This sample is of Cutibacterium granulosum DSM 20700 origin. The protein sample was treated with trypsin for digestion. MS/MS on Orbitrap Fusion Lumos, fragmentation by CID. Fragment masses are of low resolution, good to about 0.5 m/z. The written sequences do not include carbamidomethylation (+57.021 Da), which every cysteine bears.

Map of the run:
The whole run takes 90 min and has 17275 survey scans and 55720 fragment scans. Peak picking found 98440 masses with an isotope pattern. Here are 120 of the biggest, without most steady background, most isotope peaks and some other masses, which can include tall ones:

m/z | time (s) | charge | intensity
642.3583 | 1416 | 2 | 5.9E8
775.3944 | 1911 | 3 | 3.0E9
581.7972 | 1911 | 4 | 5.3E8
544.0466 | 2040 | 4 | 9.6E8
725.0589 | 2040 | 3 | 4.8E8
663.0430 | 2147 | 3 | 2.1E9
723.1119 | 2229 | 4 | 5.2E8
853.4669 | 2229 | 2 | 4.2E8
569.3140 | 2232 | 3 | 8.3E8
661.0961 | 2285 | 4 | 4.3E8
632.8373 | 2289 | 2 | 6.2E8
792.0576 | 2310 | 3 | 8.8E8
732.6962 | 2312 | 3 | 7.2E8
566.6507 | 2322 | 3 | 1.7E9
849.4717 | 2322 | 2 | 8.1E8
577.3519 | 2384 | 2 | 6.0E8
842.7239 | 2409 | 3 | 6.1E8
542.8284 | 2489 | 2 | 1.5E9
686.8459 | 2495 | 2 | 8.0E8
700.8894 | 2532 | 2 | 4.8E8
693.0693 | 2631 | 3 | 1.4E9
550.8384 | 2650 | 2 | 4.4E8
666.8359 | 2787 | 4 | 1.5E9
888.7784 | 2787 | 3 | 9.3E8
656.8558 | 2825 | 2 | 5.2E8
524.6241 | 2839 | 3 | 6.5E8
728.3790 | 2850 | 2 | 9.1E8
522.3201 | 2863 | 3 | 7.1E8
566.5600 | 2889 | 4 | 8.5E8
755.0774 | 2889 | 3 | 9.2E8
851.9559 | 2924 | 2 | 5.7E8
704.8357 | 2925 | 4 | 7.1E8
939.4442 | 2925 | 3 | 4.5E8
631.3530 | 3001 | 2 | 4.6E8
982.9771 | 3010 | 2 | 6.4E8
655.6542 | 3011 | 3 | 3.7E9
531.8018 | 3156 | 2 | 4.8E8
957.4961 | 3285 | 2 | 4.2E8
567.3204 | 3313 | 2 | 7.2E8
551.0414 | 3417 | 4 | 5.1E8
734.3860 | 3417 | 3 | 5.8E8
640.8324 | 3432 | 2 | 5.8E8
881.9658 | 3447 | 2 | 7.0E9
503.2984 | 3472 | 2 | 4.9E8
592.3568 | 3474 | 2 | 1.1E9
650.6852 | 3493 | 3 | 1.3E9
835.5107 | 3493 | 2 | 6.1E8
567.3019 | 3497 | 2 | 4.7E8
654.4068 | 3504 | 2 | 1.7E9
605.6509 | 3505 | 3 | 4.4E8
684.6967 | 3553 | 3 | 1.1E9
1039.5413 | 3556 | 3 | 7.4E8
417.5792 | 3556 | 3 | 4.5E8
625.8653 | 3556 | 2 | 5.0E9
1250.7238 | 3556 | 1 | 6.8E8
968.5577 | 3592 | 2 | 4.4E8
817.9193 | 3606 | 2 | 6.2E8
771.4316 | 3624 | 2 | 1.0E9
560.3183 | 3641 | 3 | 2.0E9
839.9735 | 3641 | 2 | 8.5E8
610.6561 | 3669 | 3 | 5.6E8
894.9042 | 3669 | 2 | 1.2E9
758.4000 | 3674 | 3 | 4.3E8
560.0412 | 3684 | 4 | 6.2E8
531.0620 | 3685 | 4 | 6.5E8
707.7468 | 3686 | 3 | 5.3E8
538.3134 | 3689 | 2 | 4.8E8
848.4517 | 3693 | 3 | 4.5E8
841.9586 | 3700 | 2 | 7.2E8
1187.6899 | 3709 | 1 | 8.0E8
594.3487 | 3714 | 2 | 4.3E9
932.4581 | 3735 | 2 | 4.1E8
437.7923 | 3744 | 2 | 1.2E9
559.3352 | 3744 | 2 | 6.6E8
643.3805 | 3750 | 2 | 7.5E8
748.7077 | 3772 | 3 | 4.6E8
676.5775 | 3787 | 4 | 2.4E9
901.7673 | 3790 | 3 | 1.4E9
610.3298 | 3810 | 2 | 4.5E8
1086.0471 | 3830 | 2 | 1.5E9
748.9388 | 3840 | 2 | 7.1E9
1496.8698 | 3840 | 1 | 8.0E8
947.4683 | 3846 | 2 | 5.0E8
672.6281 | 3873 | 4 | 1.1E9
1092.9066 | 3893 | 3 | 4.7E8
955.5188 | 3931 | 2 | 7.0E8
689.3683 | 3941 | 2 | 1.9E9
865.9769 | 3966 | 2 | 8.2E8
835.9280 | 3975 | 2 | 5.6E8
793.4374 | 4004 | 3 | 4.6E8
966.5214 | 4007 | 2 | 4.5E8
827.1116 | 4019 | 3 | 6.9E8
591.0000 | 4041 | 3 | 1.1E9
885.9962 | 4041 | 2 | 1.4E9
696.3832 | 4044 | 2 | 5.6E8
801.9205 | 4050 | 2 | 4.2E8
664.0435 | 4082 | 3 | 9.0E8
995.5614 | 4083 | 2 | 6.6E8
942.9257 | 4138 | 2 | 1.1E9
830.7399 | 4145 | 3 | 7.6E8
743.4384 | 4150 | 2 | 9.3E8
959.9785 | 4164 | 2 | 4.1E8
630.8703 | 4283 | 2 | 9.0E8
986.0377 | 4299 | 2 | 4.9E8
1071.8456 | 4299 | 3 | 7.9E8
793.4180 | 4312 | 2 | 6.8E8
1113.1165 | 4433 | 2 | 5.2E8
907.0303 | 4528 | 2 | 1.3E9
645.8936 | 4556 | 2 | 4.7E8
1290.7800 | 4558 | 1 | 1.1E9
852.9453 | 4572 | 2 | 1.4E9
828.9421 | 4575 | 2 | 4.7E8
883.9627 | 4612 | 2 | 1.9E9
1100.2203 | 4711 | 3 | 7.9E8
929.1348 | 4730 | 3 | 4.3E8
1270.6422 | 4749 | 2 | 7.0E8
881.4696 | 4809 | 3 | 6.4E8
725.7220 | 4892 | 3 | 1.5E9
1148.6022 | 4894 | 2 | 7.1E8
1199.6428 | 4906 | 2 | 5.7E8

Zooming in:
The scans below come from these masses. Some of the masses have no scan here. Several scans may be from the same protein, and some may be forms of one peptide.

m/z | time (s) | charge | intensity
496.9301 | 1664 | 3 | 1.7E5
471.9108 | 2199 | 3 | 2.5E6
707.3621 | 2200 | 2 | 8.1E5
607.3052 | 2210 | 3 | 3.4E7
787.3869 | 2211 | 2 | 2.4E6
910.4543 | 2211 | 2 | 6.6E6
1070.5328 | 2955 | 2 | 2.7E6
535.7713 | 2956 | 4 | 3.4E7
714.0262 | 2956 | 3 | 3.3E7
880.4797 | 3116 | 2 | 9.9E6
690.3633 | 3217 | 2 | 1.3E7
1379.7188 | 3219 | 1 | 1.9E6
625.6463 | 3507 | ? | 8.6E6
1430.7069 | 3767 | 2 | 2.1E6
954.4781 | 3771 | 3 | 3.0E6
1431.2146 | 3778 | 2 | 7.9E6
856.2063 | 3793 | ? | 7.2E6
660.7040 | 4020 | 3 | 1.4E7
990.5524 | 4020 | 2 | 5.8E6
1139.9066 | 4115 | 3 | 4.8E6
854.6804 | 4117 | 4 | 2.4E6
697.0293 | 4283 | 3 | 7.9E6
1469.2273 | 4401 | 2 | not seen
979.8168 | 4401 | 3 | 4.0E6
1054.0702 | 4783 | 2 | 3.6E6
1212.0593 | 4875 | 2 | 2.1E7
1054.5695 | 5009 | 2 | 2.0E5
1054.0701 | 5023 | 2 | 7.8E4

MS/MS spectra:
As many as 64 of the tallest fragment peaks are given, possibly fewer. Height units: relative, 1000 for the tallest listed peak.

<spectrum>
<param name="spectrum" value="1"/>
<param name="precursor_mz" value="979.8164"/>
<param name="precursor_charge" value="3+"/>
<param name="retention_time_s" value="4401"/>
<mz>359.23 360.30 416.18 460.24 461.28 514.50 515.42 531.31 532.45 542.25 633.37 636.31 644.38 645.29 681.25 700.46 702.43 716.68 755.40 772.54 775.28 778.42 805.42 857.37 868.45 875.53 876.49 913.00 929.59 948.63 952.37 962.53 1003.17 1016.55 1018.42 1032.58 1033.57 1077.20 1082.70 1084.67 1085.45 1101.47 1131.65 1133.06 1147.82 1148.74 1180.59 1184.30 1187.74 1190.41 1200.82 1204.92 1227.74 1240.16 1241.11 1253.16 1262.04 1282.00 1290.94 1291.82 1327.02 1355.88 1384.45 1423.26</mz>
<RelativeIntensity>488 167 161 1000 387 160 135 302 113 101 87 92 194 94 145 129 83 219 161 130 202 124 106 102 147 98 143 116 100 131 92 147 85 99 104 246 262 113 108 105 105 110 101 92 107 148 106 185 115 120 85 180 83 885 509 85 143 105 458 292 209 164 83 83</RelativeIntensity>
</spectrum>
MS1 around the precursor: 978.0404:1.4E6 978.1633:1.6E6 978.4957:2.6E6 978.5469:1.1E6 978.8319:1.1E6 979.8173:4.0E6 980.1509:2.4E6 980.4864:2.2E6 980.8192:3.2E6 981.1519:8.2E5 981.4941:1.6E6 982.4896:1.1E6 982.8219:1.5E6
What each peak is: y3 at 359.23; y4 at 460.24; y5 at 531.31; y6 at 644.38; y7 at 772.54; y9 at 1032.58; y10 at 1131.65; y21^2+ at 1227.74; b8 at 875.53; b20^2+ at 1147.82; y7-17 at 755.40; y3 iso1 at 360.30; y4 iso1 at 461.28; y5 iso1 at 532.45; y6 iso1 at 645.29
Possible sequences:
#1 AIGELFDEGKLDQDDCVFLQLATPSR | fairly high
From: Trehalose-phosphate synthase (H641_00552, U1GK01)

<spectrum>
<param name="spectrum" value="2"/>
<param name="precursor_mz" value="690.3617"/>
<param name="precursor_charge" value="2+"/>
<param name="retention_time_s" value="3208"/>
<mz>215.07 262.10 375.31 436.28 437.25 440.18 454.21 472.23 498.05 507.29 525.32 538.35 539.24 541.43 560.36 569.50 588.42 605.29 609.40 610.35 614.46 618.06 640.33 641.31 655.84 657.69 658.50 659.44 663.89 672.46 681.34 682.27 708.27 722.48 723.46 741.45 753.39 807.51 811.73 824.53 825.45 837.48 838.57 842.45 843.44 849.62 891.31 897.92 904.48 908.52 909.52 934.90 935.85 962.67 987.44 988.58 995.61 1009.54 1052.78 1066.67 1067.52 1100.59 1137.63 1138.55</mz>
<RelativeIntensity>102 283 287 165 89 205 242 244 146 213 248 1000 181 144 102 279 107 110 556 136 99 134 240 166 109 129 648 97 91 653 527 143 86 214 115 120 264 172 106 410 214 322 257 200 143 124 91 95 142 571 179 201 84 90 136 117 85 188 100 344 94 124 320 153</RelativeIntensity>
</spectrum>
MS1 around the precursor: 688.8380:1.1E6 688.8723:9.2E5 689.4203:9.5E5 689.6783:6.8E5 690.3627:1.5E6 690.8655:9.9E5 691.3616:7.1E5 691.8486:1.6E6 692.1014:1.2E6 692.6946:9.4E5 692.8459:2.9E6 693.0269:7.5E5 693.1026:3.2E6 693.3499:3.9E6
What each peak is: y2 at 262.10; y3 at 375.31; y4 at 538.35; y5 at 609.40; y6 at 722.48; y7 at 837.48; y8 at 908.52; y9 at 1009.54; y10 at 1066.67; y11 at 1137.63; y11^2+ at 569.50; b5 at 472.23; b7 at 658.50; b9 at 842.45; b5-18 at 454.21; b6-18 at 525.32; b7-18 at 640.33; b8-18 at 753.39; b9-18 at 824.53; b10-18 at 987.44; b11-18 at 1100.59; precursor-18^2+ at 681.34; y4 iso1 at 539.24; y5 iso1 at 610.35; b7 iso1 at 659.44; y6 iso1 at 723.46; b9-18 iso1 at 825.45; y8 iso1 at 909.52; y10 iso1 at 1067.52; y11 iso1 at 1138.55
Possible sequences:
#1 ELAGTADLAYLSR | high
From: M18 family aminopeptidase (L860_09805, A0A9X5LTC3)

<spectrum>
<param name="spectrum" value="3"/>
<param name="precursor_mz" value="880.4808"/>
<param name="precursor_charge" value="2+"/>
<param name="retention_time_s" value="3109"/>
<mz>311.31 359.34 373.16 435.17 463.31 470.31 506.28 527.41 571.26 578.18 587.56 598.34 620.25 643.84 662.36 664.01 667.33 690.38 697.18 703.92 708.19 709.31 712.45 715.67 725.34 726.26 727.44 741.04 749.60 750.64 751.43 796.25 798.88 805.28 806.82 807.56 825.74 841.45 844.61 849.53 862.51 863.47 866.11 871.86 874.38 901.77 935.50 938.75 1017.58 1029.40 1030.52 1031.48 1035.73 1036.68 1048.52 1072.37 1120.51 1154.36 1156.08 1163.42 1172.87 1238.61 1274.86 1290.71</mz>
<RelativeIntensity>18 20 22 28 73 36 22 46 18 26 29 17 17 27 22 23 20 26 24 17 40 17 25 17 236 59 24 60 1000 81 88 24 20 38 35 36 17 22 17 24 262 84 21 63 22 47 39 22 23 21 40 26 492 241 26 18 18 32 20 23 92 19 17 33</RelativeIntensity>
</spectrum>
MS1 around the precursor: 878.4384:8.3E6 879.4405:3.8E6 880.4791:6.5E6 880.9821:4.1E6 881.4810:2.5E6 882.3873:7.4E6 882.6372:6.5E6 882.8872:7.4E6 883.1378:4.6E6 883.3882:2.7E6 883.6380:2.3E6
What each peak is: y4 at 470.31; y5 at 527.41; y7 at 712.45; y9 at 938.75; y10 at 1035.73; y11 at 1172.87; y14^2+ at 749.60; b6 at 725.34; b8 at 935.50; b9 at 1048.52; b12 at 1290.71; b5-17 at 571.26; b7-17 at 805.28; b9-18 at 1030.52; b6 iso1 at 726.26; y10 iso1 at 1036.68
Possible sequences:
#1 FDPNNHPLLNAGPLLK | high
From: M18 family aminopeptidase (L860_09805, A0A9X5LTC3)

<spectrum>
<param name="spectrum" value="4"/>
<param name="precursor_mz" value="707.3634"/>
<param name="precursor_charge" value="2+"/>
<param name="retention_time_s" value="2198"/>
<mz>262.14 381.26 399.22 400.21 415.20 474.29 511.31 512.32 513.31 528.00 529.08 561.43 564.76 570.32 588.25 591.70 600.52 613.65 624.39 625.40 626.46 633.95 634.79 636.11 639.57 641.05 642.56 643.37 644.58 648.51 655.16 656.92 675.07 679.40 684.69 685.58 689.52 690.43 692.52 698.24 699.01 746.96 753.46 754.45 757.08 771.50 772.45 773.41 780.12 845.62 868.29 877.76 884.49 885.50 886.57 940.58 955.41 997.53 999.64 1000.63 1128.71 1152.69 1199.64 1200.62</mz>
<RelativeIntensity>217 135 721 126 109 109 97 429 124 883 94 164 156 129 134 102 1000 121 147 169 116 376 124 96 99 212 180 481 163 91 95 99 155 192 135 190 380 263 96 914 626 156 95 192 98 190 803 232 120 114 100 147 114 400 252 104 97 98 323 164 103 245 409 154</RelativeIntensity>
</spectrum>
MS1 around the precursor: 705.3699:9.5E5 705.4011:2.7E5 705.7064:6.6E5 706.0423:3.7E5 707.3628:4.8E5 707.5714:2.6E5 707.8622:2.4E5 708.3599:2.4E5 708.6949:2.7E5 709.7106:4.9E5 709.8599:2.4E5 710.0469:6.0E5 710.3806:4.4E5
What each peak is: y2 at 262.14; y3 at 399.22; y4 at 512.32; y5 at 643.37; y6 at 772.45; y7 at 885.50; y8 at 999.64; y9 at 1128.71; y10 at 1199.64; y10^2+ at 600.52; y11^2+ at 656.92; b4 at 415.20; b7 at 771.50; b10 at 1152.69; y3-18 at 381.26; b5-18 at 511.31; b6-18 at 624.39; b7-18 at 753.46; b8-18 at 884.49; b9-18 at 997.53; b6-17 or y5-18 at 625.40; b7-17 or y6-18 at 754.45; precursor-18^2+ at 698.24; y3 iso1 at 400.21; y4 iso1 at 513.31; y6 iso1 at 773.41; y7 iso1 at 886.57; y8 iso1 at 1000.63; y10 iso1 at 1200.62
Possible sequences:
#1 TIAENLEMIHSR | high
From: Pyridoxal phosphate homeostasis protein (L860_07705, A0A9X5LSR4)

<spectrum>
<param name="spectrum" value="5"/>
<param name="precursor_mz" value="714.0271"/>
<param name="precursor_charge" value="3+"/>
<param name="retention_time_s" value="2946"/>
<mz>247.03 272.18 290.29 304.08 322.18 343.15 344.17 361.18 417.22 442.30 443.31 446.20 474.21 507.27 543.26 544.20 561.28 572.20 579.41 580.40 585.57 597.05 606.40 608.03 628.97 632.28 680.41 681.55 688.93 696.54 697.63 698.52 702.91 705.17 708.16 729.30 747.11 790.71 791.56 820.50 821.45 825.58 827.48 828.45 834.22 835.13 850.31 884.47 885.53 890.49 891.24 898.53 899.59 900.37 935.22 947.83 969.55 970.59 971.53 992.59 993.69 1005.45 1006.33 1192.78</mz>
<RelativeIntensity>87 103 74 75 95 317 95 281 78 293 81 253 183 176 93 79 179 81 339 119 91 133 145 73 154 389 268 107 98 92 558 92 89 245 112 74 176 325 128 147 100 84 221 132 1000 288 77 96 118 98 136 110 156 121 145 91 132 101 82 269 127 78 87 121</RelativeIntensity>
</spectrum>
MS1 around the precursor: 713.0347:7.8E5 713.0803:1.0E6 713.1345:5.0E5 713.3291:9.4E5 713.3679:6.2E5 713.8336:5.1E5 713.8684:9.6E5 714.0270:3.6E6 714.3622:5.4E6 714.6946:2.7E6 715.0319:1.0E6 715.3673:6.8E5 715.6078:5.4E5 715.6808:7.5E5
What each peak is: y2 at 272.18; y3 at 343.15; y4 at 442.30; y5 at 579.41; y5^2+ at 290.29; y6 at 680.41; y7 at 827.48; y8 at 898.53; y9 at 969.55; y11^2+ at 585.57; y12^2+ at 628.97; y13^2+ at 697.63; y14^2+ at 747.11; y15^2+ at 790.71; y16^2+ at 834.22; y18^2+ at 947.83; y18^3+ at 632.28; y19^2+ at 1005.45; b2 at 247.03; b3 at 361.18; b4 at 474.21; b5 at 561.28; b8 at 884.47; b16^2+ at 850.31; b17^2+ at 899.59; b18^2+ at 935.22; b5-18 at 543.26; b7-18 at 729.30; a4 at 446.20; y17^2+ or b17-18^2+ at 890.49; precursor-18^3+ at 708.16; y4 iso1 at 443.31; y5 iso1 at 580.40; y6 iso1 at 681.55; y7 iso1 at 828.45; y9 iso1 at 970.59
Possible sequences:
#1 MDNLSSVHSSIAAFTHVAPR | high
From: M18 family aminopeptidase (L860_09805, A0A9X5LTC3)

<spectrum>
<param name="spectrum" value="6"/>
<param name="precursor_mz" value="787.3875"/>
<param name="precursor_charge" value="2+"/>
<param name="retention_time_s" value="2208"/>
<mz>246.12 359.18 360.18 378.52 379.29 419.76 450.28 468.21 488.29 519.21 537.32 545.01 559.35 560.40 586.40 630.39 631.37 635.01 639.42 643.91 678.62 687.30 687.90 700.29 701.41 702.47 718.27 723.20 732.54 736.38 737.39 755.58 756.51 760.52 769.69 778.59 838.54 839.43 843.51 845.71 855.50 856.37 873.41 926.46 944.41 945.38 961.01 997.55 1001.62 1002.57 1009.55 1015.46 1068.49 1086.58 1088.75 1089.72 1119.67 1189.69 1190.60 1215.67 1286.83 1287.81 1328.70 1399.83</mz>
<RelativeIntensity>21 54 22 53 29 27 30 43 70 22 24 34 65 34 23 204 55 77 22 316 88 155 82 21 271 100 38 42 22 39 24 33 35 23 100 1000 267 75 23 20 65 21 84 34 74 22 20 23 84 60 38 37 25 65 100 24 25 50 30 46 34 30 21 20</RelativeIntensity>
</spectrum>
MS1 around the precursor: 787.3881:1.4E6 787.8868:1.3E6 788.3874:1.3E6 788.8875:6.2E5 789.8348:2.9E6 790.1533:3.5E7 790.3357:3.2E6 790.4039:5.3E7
What each peak is: y2 at 246.12; y3 at 359.18; y4 at 488.29; y5 at 559.35; y6 at 630.39; y7 at 701.41; y8 at 838.54; y8^2+ at 419.76; y9 at 1001.62; y10 at 1088.75; y10^2+ at 545.01; y11 at 1189.69; y12^2+ at 643.91; y13^2+ at 687.30; b7 at 736.38; b8 at 873.41; b9 at 944.41; b10 at 1015.46; b11 at 1086.58; b12 at 1215.67; b13 at 1328.70; b14 at 1399.83; y13-18^2+ at 678.62; b5-18 at 468.21; b7-18 at 718.27; b8-18 at 855.50; b9-18 at 926.46; b10-18 at 997.55; b11-18 at 1068.49; precursor-18^2+ at 778.59; y6 iso1 at 631.37; y7 iso1 at 702.47; b7 iso1 at 737.39; y8 iso1 at 839.43; b8-18 iso1 at 856.37; b9 iso1 at 945.38; y9 iso1 at 1002.57; y10 iso1 at 1089.72; y11 iso1 at 1190.60
Possible sequences:
#1 EASPTSYHAAAELAR | high
From: M18 family aminopeptidase (L860_09805, A0A9X5LTC3)

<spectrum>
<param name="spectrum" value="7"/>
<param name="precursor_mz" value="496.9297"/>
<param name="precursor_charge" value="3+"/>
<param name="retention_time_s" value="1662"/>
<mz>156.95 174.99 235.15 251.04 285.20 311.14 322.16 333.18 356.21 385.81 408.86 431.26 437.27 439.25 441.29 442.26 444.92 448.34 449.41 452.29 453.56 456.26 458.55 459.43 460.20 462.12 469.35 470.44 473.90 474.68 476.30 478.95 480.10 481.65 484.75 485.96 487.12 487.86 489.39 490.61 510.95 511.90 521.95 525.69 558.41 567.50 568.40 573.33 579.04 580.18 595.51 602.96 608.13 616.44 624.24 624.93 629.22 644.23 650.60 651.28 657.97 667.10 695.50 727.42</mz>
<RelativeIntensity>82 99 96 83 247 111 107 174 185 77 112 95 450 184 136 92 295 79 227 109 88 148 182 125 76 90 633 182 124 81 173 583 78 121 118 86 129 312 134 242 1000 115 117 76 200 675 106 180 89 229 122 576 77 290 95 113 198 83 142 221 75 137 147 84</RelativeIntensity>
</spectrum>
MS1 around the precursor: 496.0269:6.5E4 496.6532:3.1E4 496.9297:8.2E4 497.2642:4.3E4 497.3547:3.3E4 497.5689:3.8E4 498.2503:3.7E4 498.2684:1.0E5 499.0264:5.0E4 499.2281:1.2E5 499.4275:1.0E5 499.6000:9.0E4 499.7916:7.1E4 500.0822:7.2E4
What each peak is: y4 at 476.30; y5 at 573.33; y7^2+ at 408.86; y8^2+ at 437.27; y9^2+ at 510.95; y10^2+ at 567.50; y11^2+ at 602.96; y12^2+ at 667.10; y13^2+ at 695.50; b3 at 285.20; b4 at 356.21; b5 at 469.35; b6 at 616.44; b5-17 at 452.29; b5 iso1 at 470.44
Possible sequences:
#1 VGQAIFGSRPPM(+15.99)GR | high
From: Pyridoxal phosphate homeostasis protein (L860_07705, A0A9X5LSR4)

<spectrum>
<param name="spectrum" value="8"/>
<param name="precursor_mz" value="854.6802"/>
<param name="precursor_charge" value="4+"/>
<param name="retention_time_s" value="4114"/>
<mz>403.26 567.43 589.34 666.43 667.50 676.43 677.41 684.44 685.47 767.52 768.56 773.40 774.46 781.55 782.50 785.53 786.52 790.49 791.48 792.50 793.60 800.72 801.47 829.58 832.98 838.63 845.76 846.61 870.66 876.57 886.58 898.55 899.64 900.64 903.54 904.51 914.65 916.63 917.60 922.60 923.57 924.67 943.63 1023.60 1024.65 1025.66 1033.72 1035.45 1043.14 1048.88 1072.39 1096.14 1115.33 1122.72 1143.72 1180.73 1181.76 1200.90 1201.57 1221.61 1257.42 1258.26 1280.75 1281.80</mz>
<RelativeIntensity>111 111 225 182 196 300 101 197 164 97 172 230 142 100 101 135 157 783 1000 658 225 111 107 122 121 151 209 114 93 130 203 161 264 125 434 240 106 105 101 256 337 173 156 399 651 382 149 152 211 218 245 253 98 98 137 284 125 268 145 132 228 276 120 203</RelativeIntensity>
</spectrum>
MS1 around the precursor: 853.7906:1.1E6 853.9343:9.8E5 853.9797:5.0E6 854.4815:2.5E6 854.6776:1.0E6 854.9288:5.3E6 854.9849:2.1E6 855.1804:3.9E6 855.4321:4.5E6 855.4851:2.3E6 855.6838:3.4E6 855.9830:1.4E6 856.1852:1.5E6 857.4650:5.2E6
What each peak is: y3 at 403.26; y4 at 589.34; y5 at 676.43; y6 at 790.49; y7 at 903.54; b20^2+ at 1115.33; b21^2+ at 1143.72; b23^2+ at 1200.90; b24^2+ at 1257.42; y6-17 at 773.40; b19-18^2+ at 1024.65; a10 at 1023.60; b19^2+ or b10-18 at 1033.72; y5 iso1 at 677.41; y6-17 iso1 at 774.46; y7 iso1 at 904.51
Possible sequences:
#1 LKPHSTTTNAGWQQVGMEVYGGGLLNSWLDR | fairly high
From: M18 family aminopeptidase (L860_09805, A0A9X5LTC3)

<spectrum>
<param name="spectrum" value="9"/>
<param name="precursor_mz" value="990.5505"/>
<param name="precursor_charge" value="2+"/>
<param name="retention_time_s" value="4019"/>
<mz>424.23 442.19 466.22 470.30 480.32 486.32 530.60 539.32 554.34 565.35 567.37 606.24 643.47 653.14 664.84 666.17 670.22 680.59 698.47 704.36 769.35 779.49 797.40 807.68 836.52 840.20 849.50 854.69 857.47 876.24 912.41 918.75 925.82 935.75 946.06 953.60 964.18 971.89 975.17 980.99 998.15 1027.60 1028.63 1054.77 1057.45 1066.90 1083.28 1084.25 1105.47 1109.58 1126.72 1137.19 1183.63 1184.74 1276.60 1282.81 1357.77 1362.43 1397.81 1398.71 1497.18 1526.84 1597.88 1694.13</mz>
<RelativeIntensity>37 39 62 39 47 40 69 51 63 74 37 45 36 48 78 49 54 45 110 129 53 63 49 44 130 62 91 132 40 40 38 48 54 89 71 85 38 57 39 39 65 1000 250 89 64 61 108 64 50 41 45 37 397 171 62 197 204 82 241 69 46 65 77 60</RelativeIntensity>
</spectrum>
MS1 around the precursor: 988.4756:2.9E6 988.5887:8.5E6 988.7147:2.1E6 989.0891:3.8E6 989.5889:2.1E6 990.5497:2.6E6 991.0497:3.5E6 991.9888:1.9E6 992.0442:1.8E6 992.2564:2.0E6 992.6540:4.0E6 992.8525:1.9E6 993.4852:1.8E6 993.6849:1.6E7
What each peak is: y4 at 486.32; y6 at 704.36; y9 at 1027.60; y10 at 1126.72; y11 at 1183.63; y12 at 1282.81; y13 at 1397.81; y15 at 1597.88; b7 at 698.47; b8 at 797.40; b9 at 854.69; b10 at 953.60; y10-17 at 1109.58; b6-18 at 565.35; b7-18 at 680.59; b8-18 at 779.49; b9-18 at 836.52; b10-18 at 935.75; y9 iso1 at 1028.63; y11 iso1 at 1184.74; y13 iso1 at 1398.71
Possible sequences:
#1 LGIVTVDVGVPLLSMHSSR | high
From: M18 family aminopeptidase (L860_09805, A0A9X5LTC3)

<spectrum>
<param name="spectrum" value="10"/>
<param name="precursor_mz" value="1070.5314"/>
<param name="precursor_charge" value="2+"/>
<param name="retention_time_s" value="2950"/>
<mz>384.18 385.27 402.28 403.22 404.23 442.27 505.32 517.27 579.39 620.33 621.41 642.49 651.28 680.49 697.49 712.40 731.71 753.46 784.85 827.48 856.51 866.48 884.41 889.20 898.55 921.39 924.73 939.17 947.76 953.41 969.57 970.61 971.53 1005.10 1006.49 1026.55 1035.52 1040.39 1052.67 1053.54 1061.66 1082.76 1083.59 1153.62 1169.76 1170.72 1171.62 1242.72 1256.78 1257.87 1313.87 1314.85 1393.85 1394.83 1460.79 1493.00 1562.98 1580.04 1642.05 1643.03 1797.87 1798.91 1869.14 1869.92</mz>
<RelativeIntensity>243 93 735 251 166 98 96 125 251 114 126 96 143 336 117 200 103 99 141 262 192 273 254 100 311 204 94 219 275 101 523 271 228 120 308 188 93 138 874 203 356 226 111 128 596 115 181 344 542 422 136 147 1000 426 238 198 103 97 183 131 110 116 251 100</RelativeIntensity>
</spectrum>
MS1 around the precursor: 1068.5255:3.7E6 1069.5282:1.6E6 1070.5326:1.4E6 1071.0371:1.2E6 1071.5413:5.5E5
Same neutral mass as scan 5, at another charge and at about the same time. The peaks in common include scan 5's y5, y6, y7, y8, y9, y13^2+, y18^2+ and y19^2+.
What each peak is: y4 at 442.27; y5 at 579.39; y6 at 680.49; y7 at 827.48; y8 at 898.55; y9 at 969.57; y10 at 1082.76; y11 at 1169.76; y12 at 1256.78; y13 at 1393.85; y13^2+ at 697.49; y14 at 1493.00; y15 at 1580.04; y18^2+ at 947.76; y19^2+ at 1005.10; b8 at 884.41; b9 at 971.53; b11 at 1171.62; b12 at 1242.72; b14 at 1460.79; b17 at 1797.87; b18 at 1869.14; y15-17 at 1562.98; b8-18 at 866.48; b11-18 at 1153.62; a6 at 620.33; a8 at 856.51; precursor-18^2+ at 1061.66; y9 iso1 at 970.61; y10 iso1 at 1083.59; y11 iso1 at 1170.72; y12 iso1 at 1257.87; y13 iso1 at 1394.83; b17 iso1 at 1798.91
Possible sequences:
#1 MDNLSSVHSSIAAFTHVAPR | high
From: M18 family aminopeptidase (L860_09805, A0A9X5LTC3)

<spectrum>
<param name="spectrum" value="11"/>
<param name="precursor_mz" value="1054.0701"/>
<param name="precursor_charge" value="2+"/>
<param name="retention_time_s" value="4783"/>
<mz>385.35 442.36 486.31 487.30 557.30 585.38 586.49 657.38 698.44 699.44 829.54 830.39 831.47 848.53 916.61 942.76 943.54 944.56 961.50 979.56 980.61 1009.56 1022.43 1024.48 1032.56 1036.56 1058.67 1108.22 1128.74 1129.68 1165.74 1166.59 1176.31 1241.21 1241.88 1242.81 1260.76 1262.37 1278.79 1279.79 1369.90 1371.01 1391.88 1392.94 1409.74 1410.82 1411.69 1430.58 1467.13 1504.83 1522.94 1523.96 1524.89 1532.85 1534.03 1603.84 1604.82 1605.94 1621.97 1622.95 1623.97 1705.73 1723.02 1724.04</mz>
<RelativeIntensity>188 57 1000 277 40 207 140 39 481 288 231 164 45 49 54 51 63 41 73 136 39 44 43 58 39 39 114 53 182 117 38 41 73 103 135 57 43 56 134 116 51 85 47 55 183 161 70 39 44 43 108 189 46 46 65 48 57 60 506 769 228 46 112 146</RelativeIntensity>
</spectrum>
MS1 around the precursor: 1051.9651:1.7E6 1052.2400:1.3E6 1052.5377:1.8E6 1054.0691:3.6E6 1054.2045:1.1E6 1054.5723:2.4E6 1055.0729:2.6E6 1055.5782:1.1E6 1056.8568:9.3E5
What each peak is: y3 at 385.35; y4 at 486.31; y5 at 585.38; y6 at 698.44; y7 at 829.54; y8 at 942.76; y10 at 1128.74; y11 at 1241.88; y12 at 1369.90; y13 at 1532.85; b9 at 979.56; b11 at 1165.74; b12 at 1278.79; b13 at 1409.74; b14 at 1522.94; b15 at 1621.97; b16 at 1723.02; b6-18 at 557.30; b8-18 at 848.53; b9-18 at 961.50; b10-18 at 1032.56; b12-18 at 1260.76; b13-18 at 1391.88; b14-18 at 1504.83; b15-18 at 1603.84; b15-17 at 1604.82; y4 iso1 at 487.30; y6 iso1 at 699.44; b9 iso1 at 980.61; y10 iso1 at 1129.68; y11 iso1 at 1242.81; b12 iso1 at 1279.79; b13 iso1 at 1410.82; b15-17 iso1 at 1605.94; b16 iso1 at 1724.04
Possible sequences:
#1 STLAAMYQIADIMIVTPLR | high
From: Trehalose-phosphate synthase (H641_00552, U1GK01)

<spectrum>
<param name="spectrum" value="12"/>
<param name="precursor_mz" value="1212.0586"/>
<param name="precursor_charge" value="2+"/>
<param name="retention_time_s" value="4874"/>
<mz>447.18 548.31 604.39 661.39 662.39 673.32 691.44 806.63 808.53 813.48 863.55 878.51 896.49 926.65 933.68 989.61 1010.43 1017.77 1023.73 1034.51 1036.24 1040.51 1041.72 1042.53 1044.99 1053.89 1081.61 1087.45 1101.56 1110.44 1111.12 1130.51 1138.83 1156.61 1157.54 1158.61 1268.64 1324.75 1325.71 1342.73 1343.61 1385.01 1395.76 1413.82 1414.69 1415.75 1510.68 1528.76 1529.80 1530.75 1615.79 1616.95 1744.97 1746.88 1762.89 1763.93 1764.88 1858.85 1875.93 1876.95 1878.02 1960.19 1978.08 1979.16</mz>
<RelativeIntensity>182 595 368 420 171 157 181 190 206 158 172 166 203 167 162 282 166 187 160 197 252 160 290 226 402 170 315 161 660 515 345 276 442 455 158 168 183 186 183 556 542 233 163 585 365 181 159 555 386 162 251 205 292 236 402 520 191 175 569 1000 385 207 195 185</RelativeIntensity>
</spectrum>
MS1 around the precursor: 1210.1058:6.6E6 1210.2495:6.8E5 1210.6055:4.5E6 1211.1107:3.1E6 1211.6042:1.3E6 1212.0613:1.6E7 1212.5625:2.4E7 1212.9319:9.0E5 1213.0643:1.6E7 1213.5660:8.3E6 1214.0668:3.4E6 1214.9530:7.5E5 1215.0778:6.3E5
What each peak is: y4 at 447.18; y5 at 548.31; y6 at 661.39; y7 at 808.53; y9 at 1010.43; y10 at 1081.61; b7 at 813.48; b8 at 926.65; b9 at 1041.72; b10 at 1156.61; b11 at 1342.73; b12 at 1413.82; b13 at 1528.76; b14 at 1615.79; b15 at 1762.89; b16 at 1875.93; y8-17 at 878.51; b11-18 at 1324.75; b12-18 at 1395.76; b13-18 at 1510.68; b16-17 at 1858.85; b20^2+ or y20-18^2+ at 1138.83; y6 iso1 at 662.39; b9 iso1 at 1042.53; b10 iso1 at 1157.54; b11 iso1 at 1343.61; b12 iso1 at 1414.69; b13 iso1 at 1529.80; b14 iso1 at 1616.95; b15 iso1 at 1763.93
Possible sequences:
#1 EQVFAHTIDDWADSFLTELGE | high
From: Trehalose-phosphate synthase (H641_00552, U1GK01)

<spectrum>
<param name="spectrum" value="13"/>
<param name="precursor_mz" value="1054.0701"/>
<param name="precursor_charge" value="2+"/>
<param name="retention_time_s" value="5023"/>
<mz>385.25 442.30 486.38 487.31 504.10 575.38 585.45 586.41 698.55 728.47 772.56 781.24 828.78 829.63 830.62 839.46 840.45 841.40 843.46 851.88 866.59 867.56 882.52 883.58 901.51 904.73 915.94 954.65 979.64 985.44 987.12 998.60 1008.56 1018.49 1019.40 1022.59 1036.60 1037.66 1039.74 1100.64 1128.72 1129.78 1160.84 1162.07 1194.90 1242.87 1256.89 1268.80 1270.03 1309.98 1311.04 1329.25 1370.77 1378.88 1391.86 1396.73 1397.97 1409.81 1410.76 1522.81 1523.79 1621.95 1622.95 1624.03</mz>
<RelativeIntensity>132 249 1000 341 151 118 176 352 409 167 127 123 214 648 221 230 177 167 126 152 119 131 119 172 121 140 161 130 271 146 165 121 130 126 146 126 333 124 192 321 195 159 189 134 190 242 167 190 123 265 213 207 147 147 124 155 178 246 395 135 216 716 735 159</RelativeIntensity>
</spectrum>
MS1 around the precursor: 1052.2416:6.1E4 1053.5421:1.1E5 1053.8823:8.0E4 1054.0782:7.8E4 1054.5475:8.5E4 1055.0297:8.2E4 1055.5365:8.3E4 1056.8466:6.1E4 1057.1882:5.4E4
Same precursor as scan 11, but 4 min later. Recurring here: scan 11's b14, b15, y3, y4, y5, y6, y7 and y10.
What each peak is: y3 at 385.25; y4 at 486.38; y5 at 585.45; y6 at 698.55; y7 at 829.63; y10 at 1128.72; b6 at 575.38; b8 at 866.59; b9 at 979.64; b13 at 1409.81; b14 at 1522.81; b15 at 1621.95; y9-18 at 1039.74; b13-18 at 1391.86; a10 at 1022.59; y4 iso1 at 487.31; y7 iso1 at 830.62; y10 iso1 at 1129.78; b15 iso1 at 1622.95
Possible sequences:
#1 STLAAMYQIADIMIVTPLR | high
From: Trehalose-phosphate synthase (H641_00552, U1GK01)

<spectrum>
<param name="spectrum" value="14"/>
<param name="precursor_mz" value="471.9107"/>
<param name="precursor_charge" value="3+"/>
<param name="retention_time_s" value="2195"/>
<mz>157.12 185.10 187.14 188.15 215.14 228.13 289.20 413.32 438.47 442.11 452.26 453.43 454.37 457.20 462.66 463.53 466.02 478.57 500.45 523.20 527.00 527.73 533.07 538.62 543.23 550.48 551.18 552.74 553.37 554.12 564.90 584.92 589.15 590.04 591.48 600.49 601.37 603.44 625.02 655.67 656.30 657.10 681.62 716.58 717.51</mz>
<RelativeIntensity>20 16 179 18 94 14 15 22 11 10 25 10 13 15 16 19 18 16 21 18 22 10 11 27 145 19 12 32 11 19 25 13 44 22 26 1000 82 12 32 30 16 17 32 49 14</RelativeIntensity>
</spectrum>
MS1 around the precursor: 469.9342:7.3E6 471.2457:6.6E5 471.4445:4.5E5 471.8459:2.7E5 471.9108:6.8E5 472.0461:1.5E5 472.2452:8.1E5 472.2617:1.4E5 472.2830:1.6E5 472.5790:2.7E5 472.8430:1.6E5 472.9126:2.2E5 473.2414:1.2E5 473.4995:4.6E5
What each peak is: y8^2+ at 500.45; y9^2+ at 564.90; y10^2+ at 600.49; b2 at 215.14; y10-18^2+ at 591.48; a2 at 187.14
Possible sequences:
#1 TIAENLEMIHSR | fairly high
From: Pyridoxal phosphate homeostasis protein (L860_07705, A0A9X5LSR4)

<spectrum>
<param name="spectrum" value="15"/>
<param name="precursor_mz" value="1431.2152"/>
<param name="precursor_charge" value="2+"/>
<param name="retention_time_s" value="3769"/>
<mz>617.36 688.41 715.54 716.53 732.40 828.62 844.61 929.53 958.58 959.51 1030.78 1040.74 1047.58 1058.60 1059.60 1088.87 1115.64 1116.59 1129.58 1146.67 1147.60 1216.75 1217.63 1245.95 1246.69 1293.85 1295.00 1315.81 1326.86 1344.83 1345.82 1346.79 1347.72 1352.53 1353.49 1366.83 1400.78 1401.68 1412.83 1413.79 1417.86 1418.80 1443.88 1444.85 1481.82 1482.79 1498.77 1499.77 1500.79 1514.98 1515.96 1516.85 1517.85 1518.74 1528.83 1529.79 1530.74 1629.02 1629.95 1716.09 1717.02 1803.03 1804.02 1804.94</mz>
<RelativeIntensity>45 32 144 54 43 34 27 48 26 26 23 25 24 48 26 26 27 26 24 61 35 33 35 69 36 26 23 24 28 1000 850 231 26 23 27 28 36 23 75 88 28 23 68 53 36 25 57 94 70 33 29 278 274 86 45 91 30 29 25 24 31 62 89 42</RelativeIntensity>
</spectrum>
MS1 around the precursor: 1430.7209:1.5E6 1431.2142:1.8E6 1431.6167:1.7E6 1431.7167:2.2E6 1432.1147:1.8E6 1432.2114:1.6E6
What each peak is: y7 at 715.54; y8 at 828.62; y9 at 929.53; y10 at 1030.78; y13 at 1344.83; y14 at 1443.88; y15 at 1514.98; y16 at 1629.02; y17 at 1716.09; y18 at 1803.03; y22^2+ at 1146.67; b10 at 1058.60; b14 at 1417.86; b15 at 1516.85; y13-18 at 1326.86; b10-18 at 1040.74; b14-17 at 1400.78; b15-18 at 1498.77; b15-17 at 1499.77; y7 iso1 at 716.53; b10 iso1 at 1059.60; y13 iso1 at 1345.82; b14-17 iso1 at 1401.68; b14 iso1 at 1418.80; y14 iso1 at 1444.85; b15-17 iso1 at 1500.79; y15 iso1 at 1515.96; b15 iso1 at 1517.85; y16 iso1 at 1629.95; y17 iso1 at 1717.02
Possible sequences:
#1 AAEVPTQDFVSSNAVPCGTTIGPLTATR isolated at M+1 | fairly high
#2 AAEVPTQDFVSSN(+0.98)AVPCGTTIGPLTATR | very low
Either deamidation, or the instrument picked a heavier isotope.
From: M18 family aminopeptidase (L860_09805, A0A9X5LTC3)

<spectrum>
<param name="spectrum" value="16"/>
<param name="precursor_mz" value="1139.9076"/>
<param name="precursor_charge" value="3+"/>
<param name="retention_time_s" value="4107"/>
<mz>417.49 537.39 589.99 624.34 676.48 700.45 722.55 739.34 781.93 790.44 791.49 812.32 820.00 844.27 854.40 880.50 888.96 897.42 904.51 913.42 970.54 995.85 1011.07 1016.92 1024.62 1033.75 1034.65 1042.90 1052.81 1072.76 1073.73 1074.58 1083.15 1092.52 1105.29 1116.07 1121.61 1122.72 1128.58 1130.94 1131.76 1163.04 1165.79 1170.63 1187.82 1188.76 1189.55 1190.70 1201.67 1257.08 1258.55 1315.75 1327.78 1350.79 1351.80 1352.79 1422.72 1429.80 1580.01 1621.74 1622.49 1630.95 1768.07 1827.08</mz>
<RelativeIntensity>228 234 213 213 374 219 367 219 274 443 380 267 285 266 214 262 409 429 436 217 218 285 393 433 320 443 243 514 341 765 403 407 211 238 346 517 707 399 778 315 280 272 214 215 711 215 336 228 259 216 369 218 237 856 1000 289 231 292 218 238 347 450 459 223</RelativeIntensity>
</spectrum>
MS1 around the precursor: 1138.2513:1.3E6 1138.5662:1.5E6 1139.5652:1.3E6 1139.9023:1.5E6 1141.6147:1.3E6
What each peak is: y5 at 676.48; y6 at 791.49; y7 at 904.51; y9 at 1074.58; y11 at 1188.76; y12 at 1351.80; y16 at 1768.07; b13 at 1422.72; b16^2+ at 854.40; b19^2+ at 1033.75; b22^3+ at 781.93; b24^2+ at 1257.08; b30^2+ at 1621.74; y11-18 at 1170.63; b19-18^2+ at 1024.62; y14 or y29-17^2+ at 1580.01; y12 iso1 at 1352.79
Possible sequences:
#1 LKPHSTTTNAGWQQVGMEVYGGGLLN(+0.98)SWLDR isolated at M+1 | medium
#2 LKPHSTTTNAGWQQVGMEVYGGGLLNSWLDR isolated at M+2 | very low
Either deamidation, or the instrument picked a heavier isotope.
From: M18 family aminopeptidase (L860_09805, A0A9X5LTC3)

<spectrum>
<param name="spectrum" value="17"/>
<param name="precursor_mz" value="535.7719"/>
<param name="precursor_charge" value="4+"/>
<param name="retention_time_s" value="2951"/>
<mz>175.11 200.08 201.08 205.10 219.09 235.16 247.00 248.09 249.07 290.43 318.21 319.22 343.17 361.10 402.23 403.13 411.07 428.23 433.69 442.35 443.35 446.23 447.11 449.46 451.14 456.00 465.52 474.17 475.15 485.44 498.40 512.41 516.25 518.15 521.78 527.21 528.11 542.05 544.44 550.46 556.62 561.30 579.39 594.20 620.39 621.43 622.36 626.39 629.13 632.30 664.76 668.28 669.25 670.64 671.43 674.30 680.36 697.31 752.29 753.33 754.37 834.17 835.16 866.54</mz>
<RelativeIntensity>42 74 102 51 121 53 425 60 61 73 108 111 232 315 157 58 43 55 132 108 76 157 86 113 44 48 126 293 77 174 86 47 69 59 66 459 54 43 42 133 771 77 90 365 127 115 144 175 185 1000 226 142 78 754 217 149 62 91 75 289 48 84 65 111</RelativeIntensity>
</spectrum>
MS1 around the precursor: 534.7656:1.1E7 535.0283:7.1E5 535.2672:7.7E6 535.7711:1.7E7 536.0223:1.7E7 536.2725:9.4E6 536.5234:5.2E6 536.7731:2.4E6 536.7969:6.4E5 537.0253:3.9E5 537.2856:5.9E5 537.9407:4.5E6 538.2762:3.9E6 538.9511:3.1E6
The same neutral mass as scan 5, in a different charge state and at about the same time. The peaks in common include that scan's y3, y4, y5, y6, y12^2+, y13^2+, y16^2+ and y18^3+.
What each peak is: y1 at 175.11; y3 at 343.17; y4 at 442.35; y5 at 579.39; y6 at 680.36; y9^2+ at 485.44; y10^2+ at 542.05; y12^2+ at 629.13; y13^2+ at 697.31; y13^3+ at 465.52; y14^3+ at 498.40; y15^3+ at 527.21; y16^2+ at 834.17; y16^3+ at 556.62; y17^3+ at 594.20; y18^3+ at 632.30; y19^3+ at 670.64; b2 at 247.00; b3 at 361.10; b4 at 474.17; a2 at 219.09; a4 at 446.23; b4 iso1 at 475.15
Possible sequences:
#1 MDNLSSVHSSIAAFTHVAPR | high
From: M18 family aminopeptidase (L860_09805, A0A9X5LTC3)

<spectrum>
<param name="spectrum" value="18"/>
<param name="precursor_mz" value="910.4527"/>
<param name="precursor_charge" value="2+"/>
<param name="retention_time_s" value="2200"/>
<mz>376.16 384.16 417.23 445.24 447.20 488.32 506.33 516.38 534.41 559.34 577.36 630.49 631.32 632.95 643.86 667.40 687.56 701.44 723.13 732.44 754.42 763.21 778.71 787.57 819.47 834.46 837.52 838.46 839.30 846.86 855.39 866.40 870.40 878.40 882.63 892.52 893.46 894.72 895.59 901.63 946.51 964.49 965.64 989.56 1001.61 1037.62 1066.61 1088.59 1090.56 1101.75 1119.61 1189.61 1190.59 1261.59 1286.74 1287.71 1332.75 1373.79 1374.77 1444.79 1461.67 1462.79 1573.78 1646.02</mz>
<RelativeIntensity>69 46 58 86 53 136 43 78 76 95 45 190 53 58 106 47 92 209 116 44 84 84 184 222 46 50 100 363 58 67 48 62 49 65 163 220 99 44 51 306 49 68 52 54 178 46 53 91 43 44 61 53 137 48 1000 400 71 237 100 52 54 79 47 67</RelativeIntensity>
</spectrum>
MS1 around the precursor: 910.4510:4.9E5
Compared with scan 6, the neutral mass is about 246.13 Da heavier. The two peak together, so the shorter may have broken off the longer in the ion source. Recurring here: that scan's y6, y7, y8, y9, y10, y11, y12^2+ and y13^2+. Moved by the same mass: that scan's b8 to 1119.61 (b10 here), b9 to 1190.59 (b11 here), b10 to 1261.59 (b12 here), b11 to 1332.75 (b13 here), b12 to 1461.67 (b14 here).
What each peak is: y4 at 488.32; y5 at 559.34; y6 at 630.49; y7 at 701.44; y8 at 838.46; y9 at 1001.61; y10 at 1088.59; y11 at 1189.61; y12 at 1286.74; y12^2+ at 643.86; y13 at 1373.79; y13^2+ at 687.56; y14 at 1444.79; y14^2+ at 723.13; y15 at 1573.78; y15^2+ at 787.57; b3 at 376.16; b4 at 447.20; b5 at 534.41; b7 at 732.44; b8 at 819.47; b10 at 1119.61; b11 at 1190.59; b12 at 1261.59; b13 at 1332.75; b14 at 1461.67; b5-18 at 516.38; b9-18 at 964.49; a5 at 506.33; precursor-18^2+ at 901.63; y8 iso1 at 839.30; b9-18 iso1 at 965.64; y12 iso1 at 1287.71; y13 iso1 at 1374.77
Possible sequences:
#1 FVEASPTSYHAAAELAR | high
From: M18 family aminopeptidase (L860_09805, A0A9X5LTC3)

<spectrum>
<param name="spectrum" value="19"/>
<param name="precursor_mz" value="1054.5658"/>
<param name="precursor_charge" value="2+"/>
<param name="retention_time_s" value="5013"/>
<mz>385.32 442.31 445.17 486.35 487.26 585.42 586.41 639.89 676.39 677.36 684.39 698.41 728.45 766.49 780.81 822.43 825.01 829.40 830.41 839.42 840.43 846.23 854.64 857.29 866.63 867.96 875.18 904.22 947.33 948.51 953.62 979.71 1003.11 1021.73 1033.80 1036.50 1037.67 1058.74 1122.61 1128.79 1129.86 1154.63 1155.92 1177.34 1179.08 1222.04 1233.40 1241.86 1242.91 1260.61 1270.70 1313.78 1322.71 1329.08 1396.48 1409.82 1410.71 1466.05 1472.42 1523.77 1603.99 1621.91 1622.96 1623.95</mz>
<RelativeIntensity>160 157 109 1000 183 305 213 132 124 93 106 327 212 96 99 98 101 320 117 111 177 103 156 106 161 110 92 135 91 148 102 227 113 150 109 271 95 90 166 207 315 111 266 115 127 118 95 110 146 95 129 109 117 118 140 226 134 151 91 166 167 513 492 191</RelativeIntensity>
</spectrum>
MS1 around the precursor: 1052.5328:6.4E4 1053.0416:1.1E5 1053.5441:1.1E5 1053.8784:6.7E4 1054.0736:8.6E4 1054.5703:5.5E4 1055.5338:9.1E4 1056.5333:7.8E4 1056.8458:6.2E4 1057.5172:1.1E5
What each peak is: y3 at 385.32; y4 at 486.35; y5 at 585.42; y6 at 698.41; y7 at 829.40; y10 at 1128.79; y11 at 1241.86; y15^2+ at 867.96; b8 at 866.63; b9 at 979.71; b13 at 1409.82; b15 at 1621.91; b12-18 at 1260.61; b15-18 at 1603.99; y4 iso1 at 487.26; y7 iso1 at 830.41; b13 iso1 at 1410.71; b15 iso1 at 1622.96
Possible sequences:
#1 STLAAMYQIADIMIVTPLR isolated at M+1 | medium
#2 STLAAMYQ(+0.98)IADIMIVTPLR | very low
From: Trehalose-phosphate synthase (H641_00552, U1GK01)

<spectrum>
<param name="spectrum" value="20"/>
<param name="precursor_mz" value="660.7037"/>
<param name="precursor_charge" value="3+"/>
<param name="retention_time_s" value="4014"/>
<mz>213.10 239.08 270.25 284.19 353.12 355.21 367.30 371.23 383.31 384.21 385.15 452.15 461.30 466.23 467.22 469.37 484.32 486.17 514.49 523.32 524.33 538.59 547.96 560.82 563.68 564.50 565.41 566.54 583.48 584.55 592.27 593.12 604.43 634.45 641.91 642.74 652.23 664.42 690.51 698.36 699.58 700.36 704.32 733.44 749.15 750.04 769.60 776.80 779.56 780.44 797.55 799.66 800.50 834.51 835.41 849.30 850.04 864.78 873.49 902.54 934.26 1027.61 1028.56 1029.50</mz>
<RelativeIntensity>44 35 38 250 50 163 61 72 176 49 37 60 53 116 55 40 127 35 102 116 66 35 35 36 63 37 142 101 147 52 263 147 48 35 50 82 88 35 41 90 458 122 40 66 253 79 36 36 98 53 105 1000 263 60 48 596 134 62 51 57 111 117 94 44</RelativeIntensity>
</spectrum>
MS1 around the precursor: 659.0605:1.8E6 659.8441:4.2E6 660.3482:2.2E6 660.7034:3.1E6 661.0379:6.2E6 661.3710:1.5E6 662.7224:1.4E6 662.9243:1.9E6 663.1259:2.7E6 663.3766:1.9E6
Same neutral mass as scan 9, in a different charge state and at about the same time. The peaks in common include that scan's b7, b8, y6 and y9.
What each peak is: y6 at 704.32; y9 at 1027.61; y9^2+ at 514.49; y11^2+ at 592.27; y12^2+ at 641.91; y13^2+ at 699.58; y14^2+ at 749.15; y15^2+ at 799.66; y16^2+ at 849.30; y18^2+ at 934.26; b3 at 284.19; b4 at 383.31; b5 at 484.32; b7 at 698.36; b8 at 797.55; b6-18 at 565.41; b8-18 at 779.56; b6 or y11-18^2+ at 583.48; b4 iso1 at 384.21; b8-18 iso1 at 780.44; y9 iso1 at 1028.56
Possible sequences:
#1 LGIVTVDVGVPLLSMHSSR | high
From: M18 family aminopeptidase (L860_09805, A0A9X5LTC3)

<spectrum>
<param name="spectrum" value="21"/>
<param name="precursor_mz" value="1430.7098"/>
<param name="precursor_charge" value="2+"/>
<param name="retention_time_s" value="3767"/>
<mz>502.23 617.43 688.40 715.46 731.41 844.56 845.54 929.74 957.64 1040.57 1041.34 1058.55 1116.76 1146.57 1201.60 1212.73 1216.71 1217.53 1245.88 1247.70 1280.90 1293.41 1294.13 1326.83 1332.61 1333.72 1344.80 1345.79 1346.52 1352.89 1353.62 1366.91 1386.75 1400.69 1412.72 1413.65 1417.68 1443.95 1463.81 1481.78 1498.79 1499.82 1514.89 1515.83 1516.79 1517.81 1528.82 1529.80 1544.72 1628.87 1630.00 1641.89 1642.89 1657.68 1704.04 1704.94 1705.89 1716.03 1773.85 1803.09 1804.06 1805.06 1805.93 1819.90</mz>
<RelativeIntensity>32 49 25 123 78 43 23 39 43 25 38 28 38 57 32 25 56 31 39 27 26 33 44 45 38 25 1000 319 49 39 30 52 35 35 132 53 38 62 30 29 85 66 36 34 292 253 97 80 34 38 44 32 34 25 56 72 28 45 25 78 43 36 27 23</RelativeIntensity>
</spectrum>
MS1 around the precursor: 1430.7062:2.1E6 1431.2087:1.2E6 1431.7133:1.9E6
What each peak is: y7 at 715.46; y9 at 929.74; y12 at 1247.70; y13 at 1344.80; y14 at 1443.95; y15 at 1514.89; y16 at 1628.87; y17 at 1716.03; y18 at 1803.09; y24^2+ at 1245.88; b10 at 1058.55; b13 at 1346.52; b14 at 1417.68; b15 at 1516.79; b17 at 1773.85; y13-18 at 1326.83; b10-18 at 1040.57; b14-17 at 1400.69; b15-18 at 1498.79; y13 iso1 at 1345.79; y15 iso1 at 1515.83; b15 iso1 at 1517.81; y16 iso1 at 1630.00; y18 iso1 at 1804.06
Possible sequences:
#1 AAEVPTQDFVSSNAVPCGTTIGPLTATR | fairly high
From: M18 family aminopeptidase (L860_09805, A0A9X5LTC3)

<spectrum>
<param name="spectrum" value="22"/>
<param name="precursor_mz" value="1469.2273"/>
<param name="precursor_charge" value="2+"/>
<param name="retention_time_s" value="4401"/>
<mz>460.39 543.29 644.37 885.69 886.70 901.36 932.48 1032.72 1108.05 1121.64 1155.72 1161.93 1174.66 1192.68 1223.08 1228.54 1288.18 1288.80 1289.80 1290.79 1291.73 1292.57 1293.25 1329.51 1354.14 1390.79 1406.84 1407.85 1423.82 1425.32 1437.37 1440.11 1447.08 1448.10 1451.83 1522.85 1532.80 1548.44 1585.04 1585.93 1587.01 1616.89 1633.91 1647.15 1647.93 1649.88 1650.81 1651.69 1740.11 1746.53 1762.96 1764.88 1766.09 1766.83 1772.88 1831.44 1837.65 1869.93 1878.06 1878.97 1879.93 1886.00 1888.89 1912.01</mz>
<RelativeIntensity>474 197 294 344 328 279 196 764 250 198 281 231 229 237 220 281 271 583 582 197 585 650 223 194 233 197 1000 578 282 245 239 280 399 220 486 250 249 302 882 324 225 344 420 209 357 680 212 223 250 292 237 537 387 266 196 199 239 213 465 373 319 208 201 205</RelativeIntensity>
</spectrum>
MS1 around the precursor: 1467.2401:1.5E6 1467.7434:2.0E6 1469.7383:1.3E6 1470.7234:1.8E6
Same neutral mass as scan 1, in a different charge state and at about the same time. Shared peaks include that scan's y4, y6 and y9.
What each peak is: y4 at 460.39; y6 at 644.37; y8 at 885.69; y9 at 1032.72; y11 at 1291.73; y12 at 1406.84; y14 at 1649.88; y15 at 1764.88; y16 at 1878.06; b9 at 932.48; b12 at 1288.80; b11-18 at 1155.72; b17-17 at 1888.89; b12 iso1 at 1289.80; y12 iso1 at 1407.85; y14 iso1 at 1650.81; y16 iso1 at 1878.97
Possible sequences:
#1 AIGELFDEGKLDQDDCVFLQLATPSR | fairly high
From: Trehalose-phosphate synthase (H641_00552, U1GK01)

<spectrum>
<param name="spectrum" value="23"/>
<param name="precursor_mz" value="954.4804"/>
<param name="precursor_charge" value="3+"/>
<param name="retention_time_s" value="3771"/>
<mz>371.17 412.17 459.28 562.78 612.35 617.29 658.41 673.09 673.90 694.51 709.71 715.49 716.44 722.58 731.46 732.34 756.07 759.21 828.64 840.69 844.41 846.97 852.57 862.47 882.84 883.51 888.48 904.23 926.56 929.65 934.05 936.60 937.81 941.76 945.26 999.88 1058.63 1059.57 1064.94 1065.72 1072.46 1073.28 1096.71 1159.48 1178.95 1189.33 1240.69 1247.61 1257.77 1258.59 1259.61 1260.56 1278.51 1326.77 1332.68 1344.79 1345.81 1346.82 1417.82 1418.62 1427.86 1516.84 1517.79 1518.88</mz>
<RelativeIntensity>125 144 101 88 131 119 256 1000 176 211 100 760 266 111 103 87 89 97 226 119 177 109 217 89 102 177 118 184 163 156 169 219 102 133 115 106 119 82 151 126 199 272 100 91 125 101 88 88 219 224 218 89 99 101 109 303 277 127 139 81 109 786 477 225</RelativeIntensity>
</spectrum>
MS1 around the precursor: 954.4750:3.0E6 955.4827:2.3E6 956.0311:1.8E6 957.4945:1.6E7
What each peak is: y6 at 658.41; y7 at 715.49; y8 at 828.64; y9 at 929.65; y12 at 1247.61; y13 at 1344.79; y13^2+ at 673.09; y14^2+ at 722.58; b4 at 371.17; b10 at 1058.63; b14 at 1417.82; b14^2+ at 709.71; b15 at 1516.84; b15^2+ at 759.21; b25^2+ at 1257.77; y13-18 at 1326.77; y7 iso1 at 716.44; b10 iso1 at 1059.57; y13 iso1 at 1345.81; b15 iso1 at 1517.79
Possible sequences:
#1 AAEVPTQDFVSSNAVPCGTTIGPLTATR isolated at M+1 | fairly high
From: M18 family aminopeptidase (L860_09805, A0A9X5LTC3)

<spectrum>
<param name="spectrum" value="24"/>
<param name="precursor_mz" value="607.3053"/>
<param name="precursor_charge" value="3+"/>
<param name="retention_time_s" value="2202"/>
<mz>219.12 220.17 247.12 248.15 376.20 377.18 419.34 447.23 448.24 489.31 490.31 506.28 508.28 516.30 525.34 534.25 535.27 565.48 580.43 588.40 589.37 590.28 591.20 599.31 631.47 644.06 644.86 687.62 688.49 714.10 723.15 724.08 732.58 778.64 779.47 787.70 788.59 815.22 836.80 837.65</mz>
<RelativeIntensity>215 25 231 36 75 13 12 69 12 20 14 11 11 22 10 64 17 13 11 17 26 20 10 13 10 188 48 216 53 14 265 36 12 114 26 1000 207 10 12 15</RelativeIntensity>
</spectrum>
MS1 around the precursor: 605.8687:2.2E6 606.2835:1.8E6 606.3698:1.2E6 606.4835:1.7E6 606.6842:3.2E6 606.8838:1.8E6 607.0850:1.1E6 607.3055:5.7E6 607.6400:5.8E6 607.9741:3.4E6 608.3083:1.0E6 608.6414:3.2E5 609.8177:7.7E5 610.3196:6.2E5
The same neutral mass as scan 18, in a different charge state and at about the same time. Recurring here: that scan's b3, b4, b5, y12^2+, y13^2+ and y14^2+.
What each peak is: y12^2+ at 644.06; y13^2+ at 687.62; y14^2+ at 723.15; b2 at 247.12; b3 at 376.20; b4 at 447.23; b5 at 534.25; b5-18 at 516.30; a2 at 219.12; y15-18^2+ or b15-18^2+ at 778.64; y15^2+ or b15^2+ at 787.70; b3 iso1 at 377.18; b4 iso1 at 448.24; b5 iso1 at 535.27
Possible sequences:
#1 FVEASPTSYHAAAELAR | high
From: M18 family aminopeptidase (L860_09805, A0A9X5LTC3)

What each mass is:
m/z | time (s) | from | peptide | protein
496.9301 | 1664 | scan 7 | VGQAIFGSRPPM(+15.99)GR | Pyridoxal phosphate homeostasis protein (A0A9X5LSR4)
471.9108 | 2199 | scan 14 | TIAENLEMIHSR | Pyridoxal phosphate homeostasis protein (A0A9X5LSR4)
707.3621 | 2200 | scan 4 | TIAENLEMIHSR | Pyridoxal phosphate homeostasis protein (A0A9X5LSR4)
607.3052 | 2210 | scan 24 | FVEASPTSYHAAAELAR | M18 family aminopeptidase (A0A9X5LTC3)
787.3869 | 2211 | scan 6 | EASPTSYHAAAELAR | M18 family aminopeptidase (A0A9X5LTC3)
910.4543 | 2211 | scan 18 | FVEASPTSYHAAAELAR | M18 family aminopeptidase (A0A9X5LTC3)
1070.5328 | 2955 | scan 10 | MDNLSSVHSSIAAFTHVAPR | M18 family aminopeptidase (A0A9X5LTC3)
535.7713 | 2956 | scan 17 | MDNLSSVHSSIAAFTHVAPR | M18 family aminopeptidase (A0A9X5LTC3)
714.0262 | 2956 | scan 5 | MDNLSSVHSSIAAFTHVAPR | M18 family aminopeptidase (A0A9X5LTC3)
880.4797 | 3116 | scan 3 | FDPNNHPLLNAGPLLK | M18 family aminopeptidase (A0A9X5LTC3)
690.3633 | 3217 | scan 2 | ELAGTADLAYLSR | M18 family aminopeptidase (A0A9X5LTC3)
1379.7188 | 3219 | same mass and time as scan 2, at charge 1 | ELAGTADLAYLSR | M18 family aminopeptidase (A0A9X5LTC3)
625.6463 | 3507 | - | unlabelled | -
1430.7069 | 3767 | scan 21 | AAEVPTQDFVSSNAVPCGTTIGPLTATR | M18 family aminopeptidase (A0A9X5LTC3)
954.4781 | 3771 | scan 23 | AAEVPTQDFVSSNAVPCGTTIGPLTATR isolated at M+1 | M18 family aminopeptidase (A0A9X5LTC3)
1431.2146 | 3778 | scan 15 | AAEVPTQDFVSSNAVPCGTTIGPLTATR isolated at M+1 | M18 family aminopeptidase (A0A9X5LTC3)
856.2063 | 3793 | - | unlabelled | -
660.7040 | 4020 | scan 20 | LGIVTVDVGVPLLSMHSSR | M18 family aminopeptidase (A0A9X5LTC3)
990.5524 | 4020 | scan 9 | LGIVTVDVGVPLLSMHSSR | M18 family aminopeptidase (A0A9X5LTC3)
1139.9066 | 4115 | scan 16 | LKPHSTTTNAGWQQVGMEVYGGGLLN(+0.98)SWLDR isolated at M+1 (uncertain) | M18 family aminopeptidase (A0A9X5LTC3)
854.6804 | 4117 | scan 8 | LKPHSTTTNAGWQQVGMEVYGGGLLNSWLDR | M18 family aminopeptidase (A0A9X5LTC3)
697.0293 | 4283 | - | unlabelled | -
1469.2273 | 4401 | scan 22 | AIGELFDEGKLDQDDCVFLQLATPSR | Trehalose-phosphate synthase (U1GK01)
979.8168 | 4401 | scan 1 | AIGELFDEGKLDQDDCVFLQLATPSR | Trehalose-phosphate synthase (U1GK01)
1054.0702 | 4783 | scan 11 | STLAAMYQIADIMIVTPLR | Trehalose-phosphate synthase (U1GK01)
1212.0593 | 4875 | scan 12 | EQVFAHTIDDWADSFLTELGE | Trehalose-phosphate synthase (U1GK01)
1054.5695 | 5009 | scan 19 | STLAAMYQIADIMIVTPLR isolated at M+1 (modification uncertain) | Trehalose-phosphate synthase (U1GK01)
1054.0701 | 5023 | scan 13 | STLAAMYQIADIMIVTPLR | Trehalose-phosphate synthase (U1GK01)

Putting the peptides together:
- Scans 1, 11, 12, 13, 19 and 22: 3 peptides of Trehalose-phosphate synthase (H641_00552, U1GK01). These scans cover residues 293-318, 360-378 and 449-469 of its 469 residues.
- Scans 2, 3, 5, 6, 8, 9, 10, 15, 16, 17, 18, 20, 21, 23 and 24: 8 peptides of M18 family aminopeptidase (L860_09805, A0A9X5LTC3). These scans cover residues 20-36, 96-126, 231-250, 321-336 and 359-418 of its 429 residues.
- Scans 4, 7 and 14: 2 peptides of Pyridoxal phosphate homeostasis protein (L860_07705, A0A9X5LSR4). These scans cover residues 2-13 and 222-235 of its 235 residues.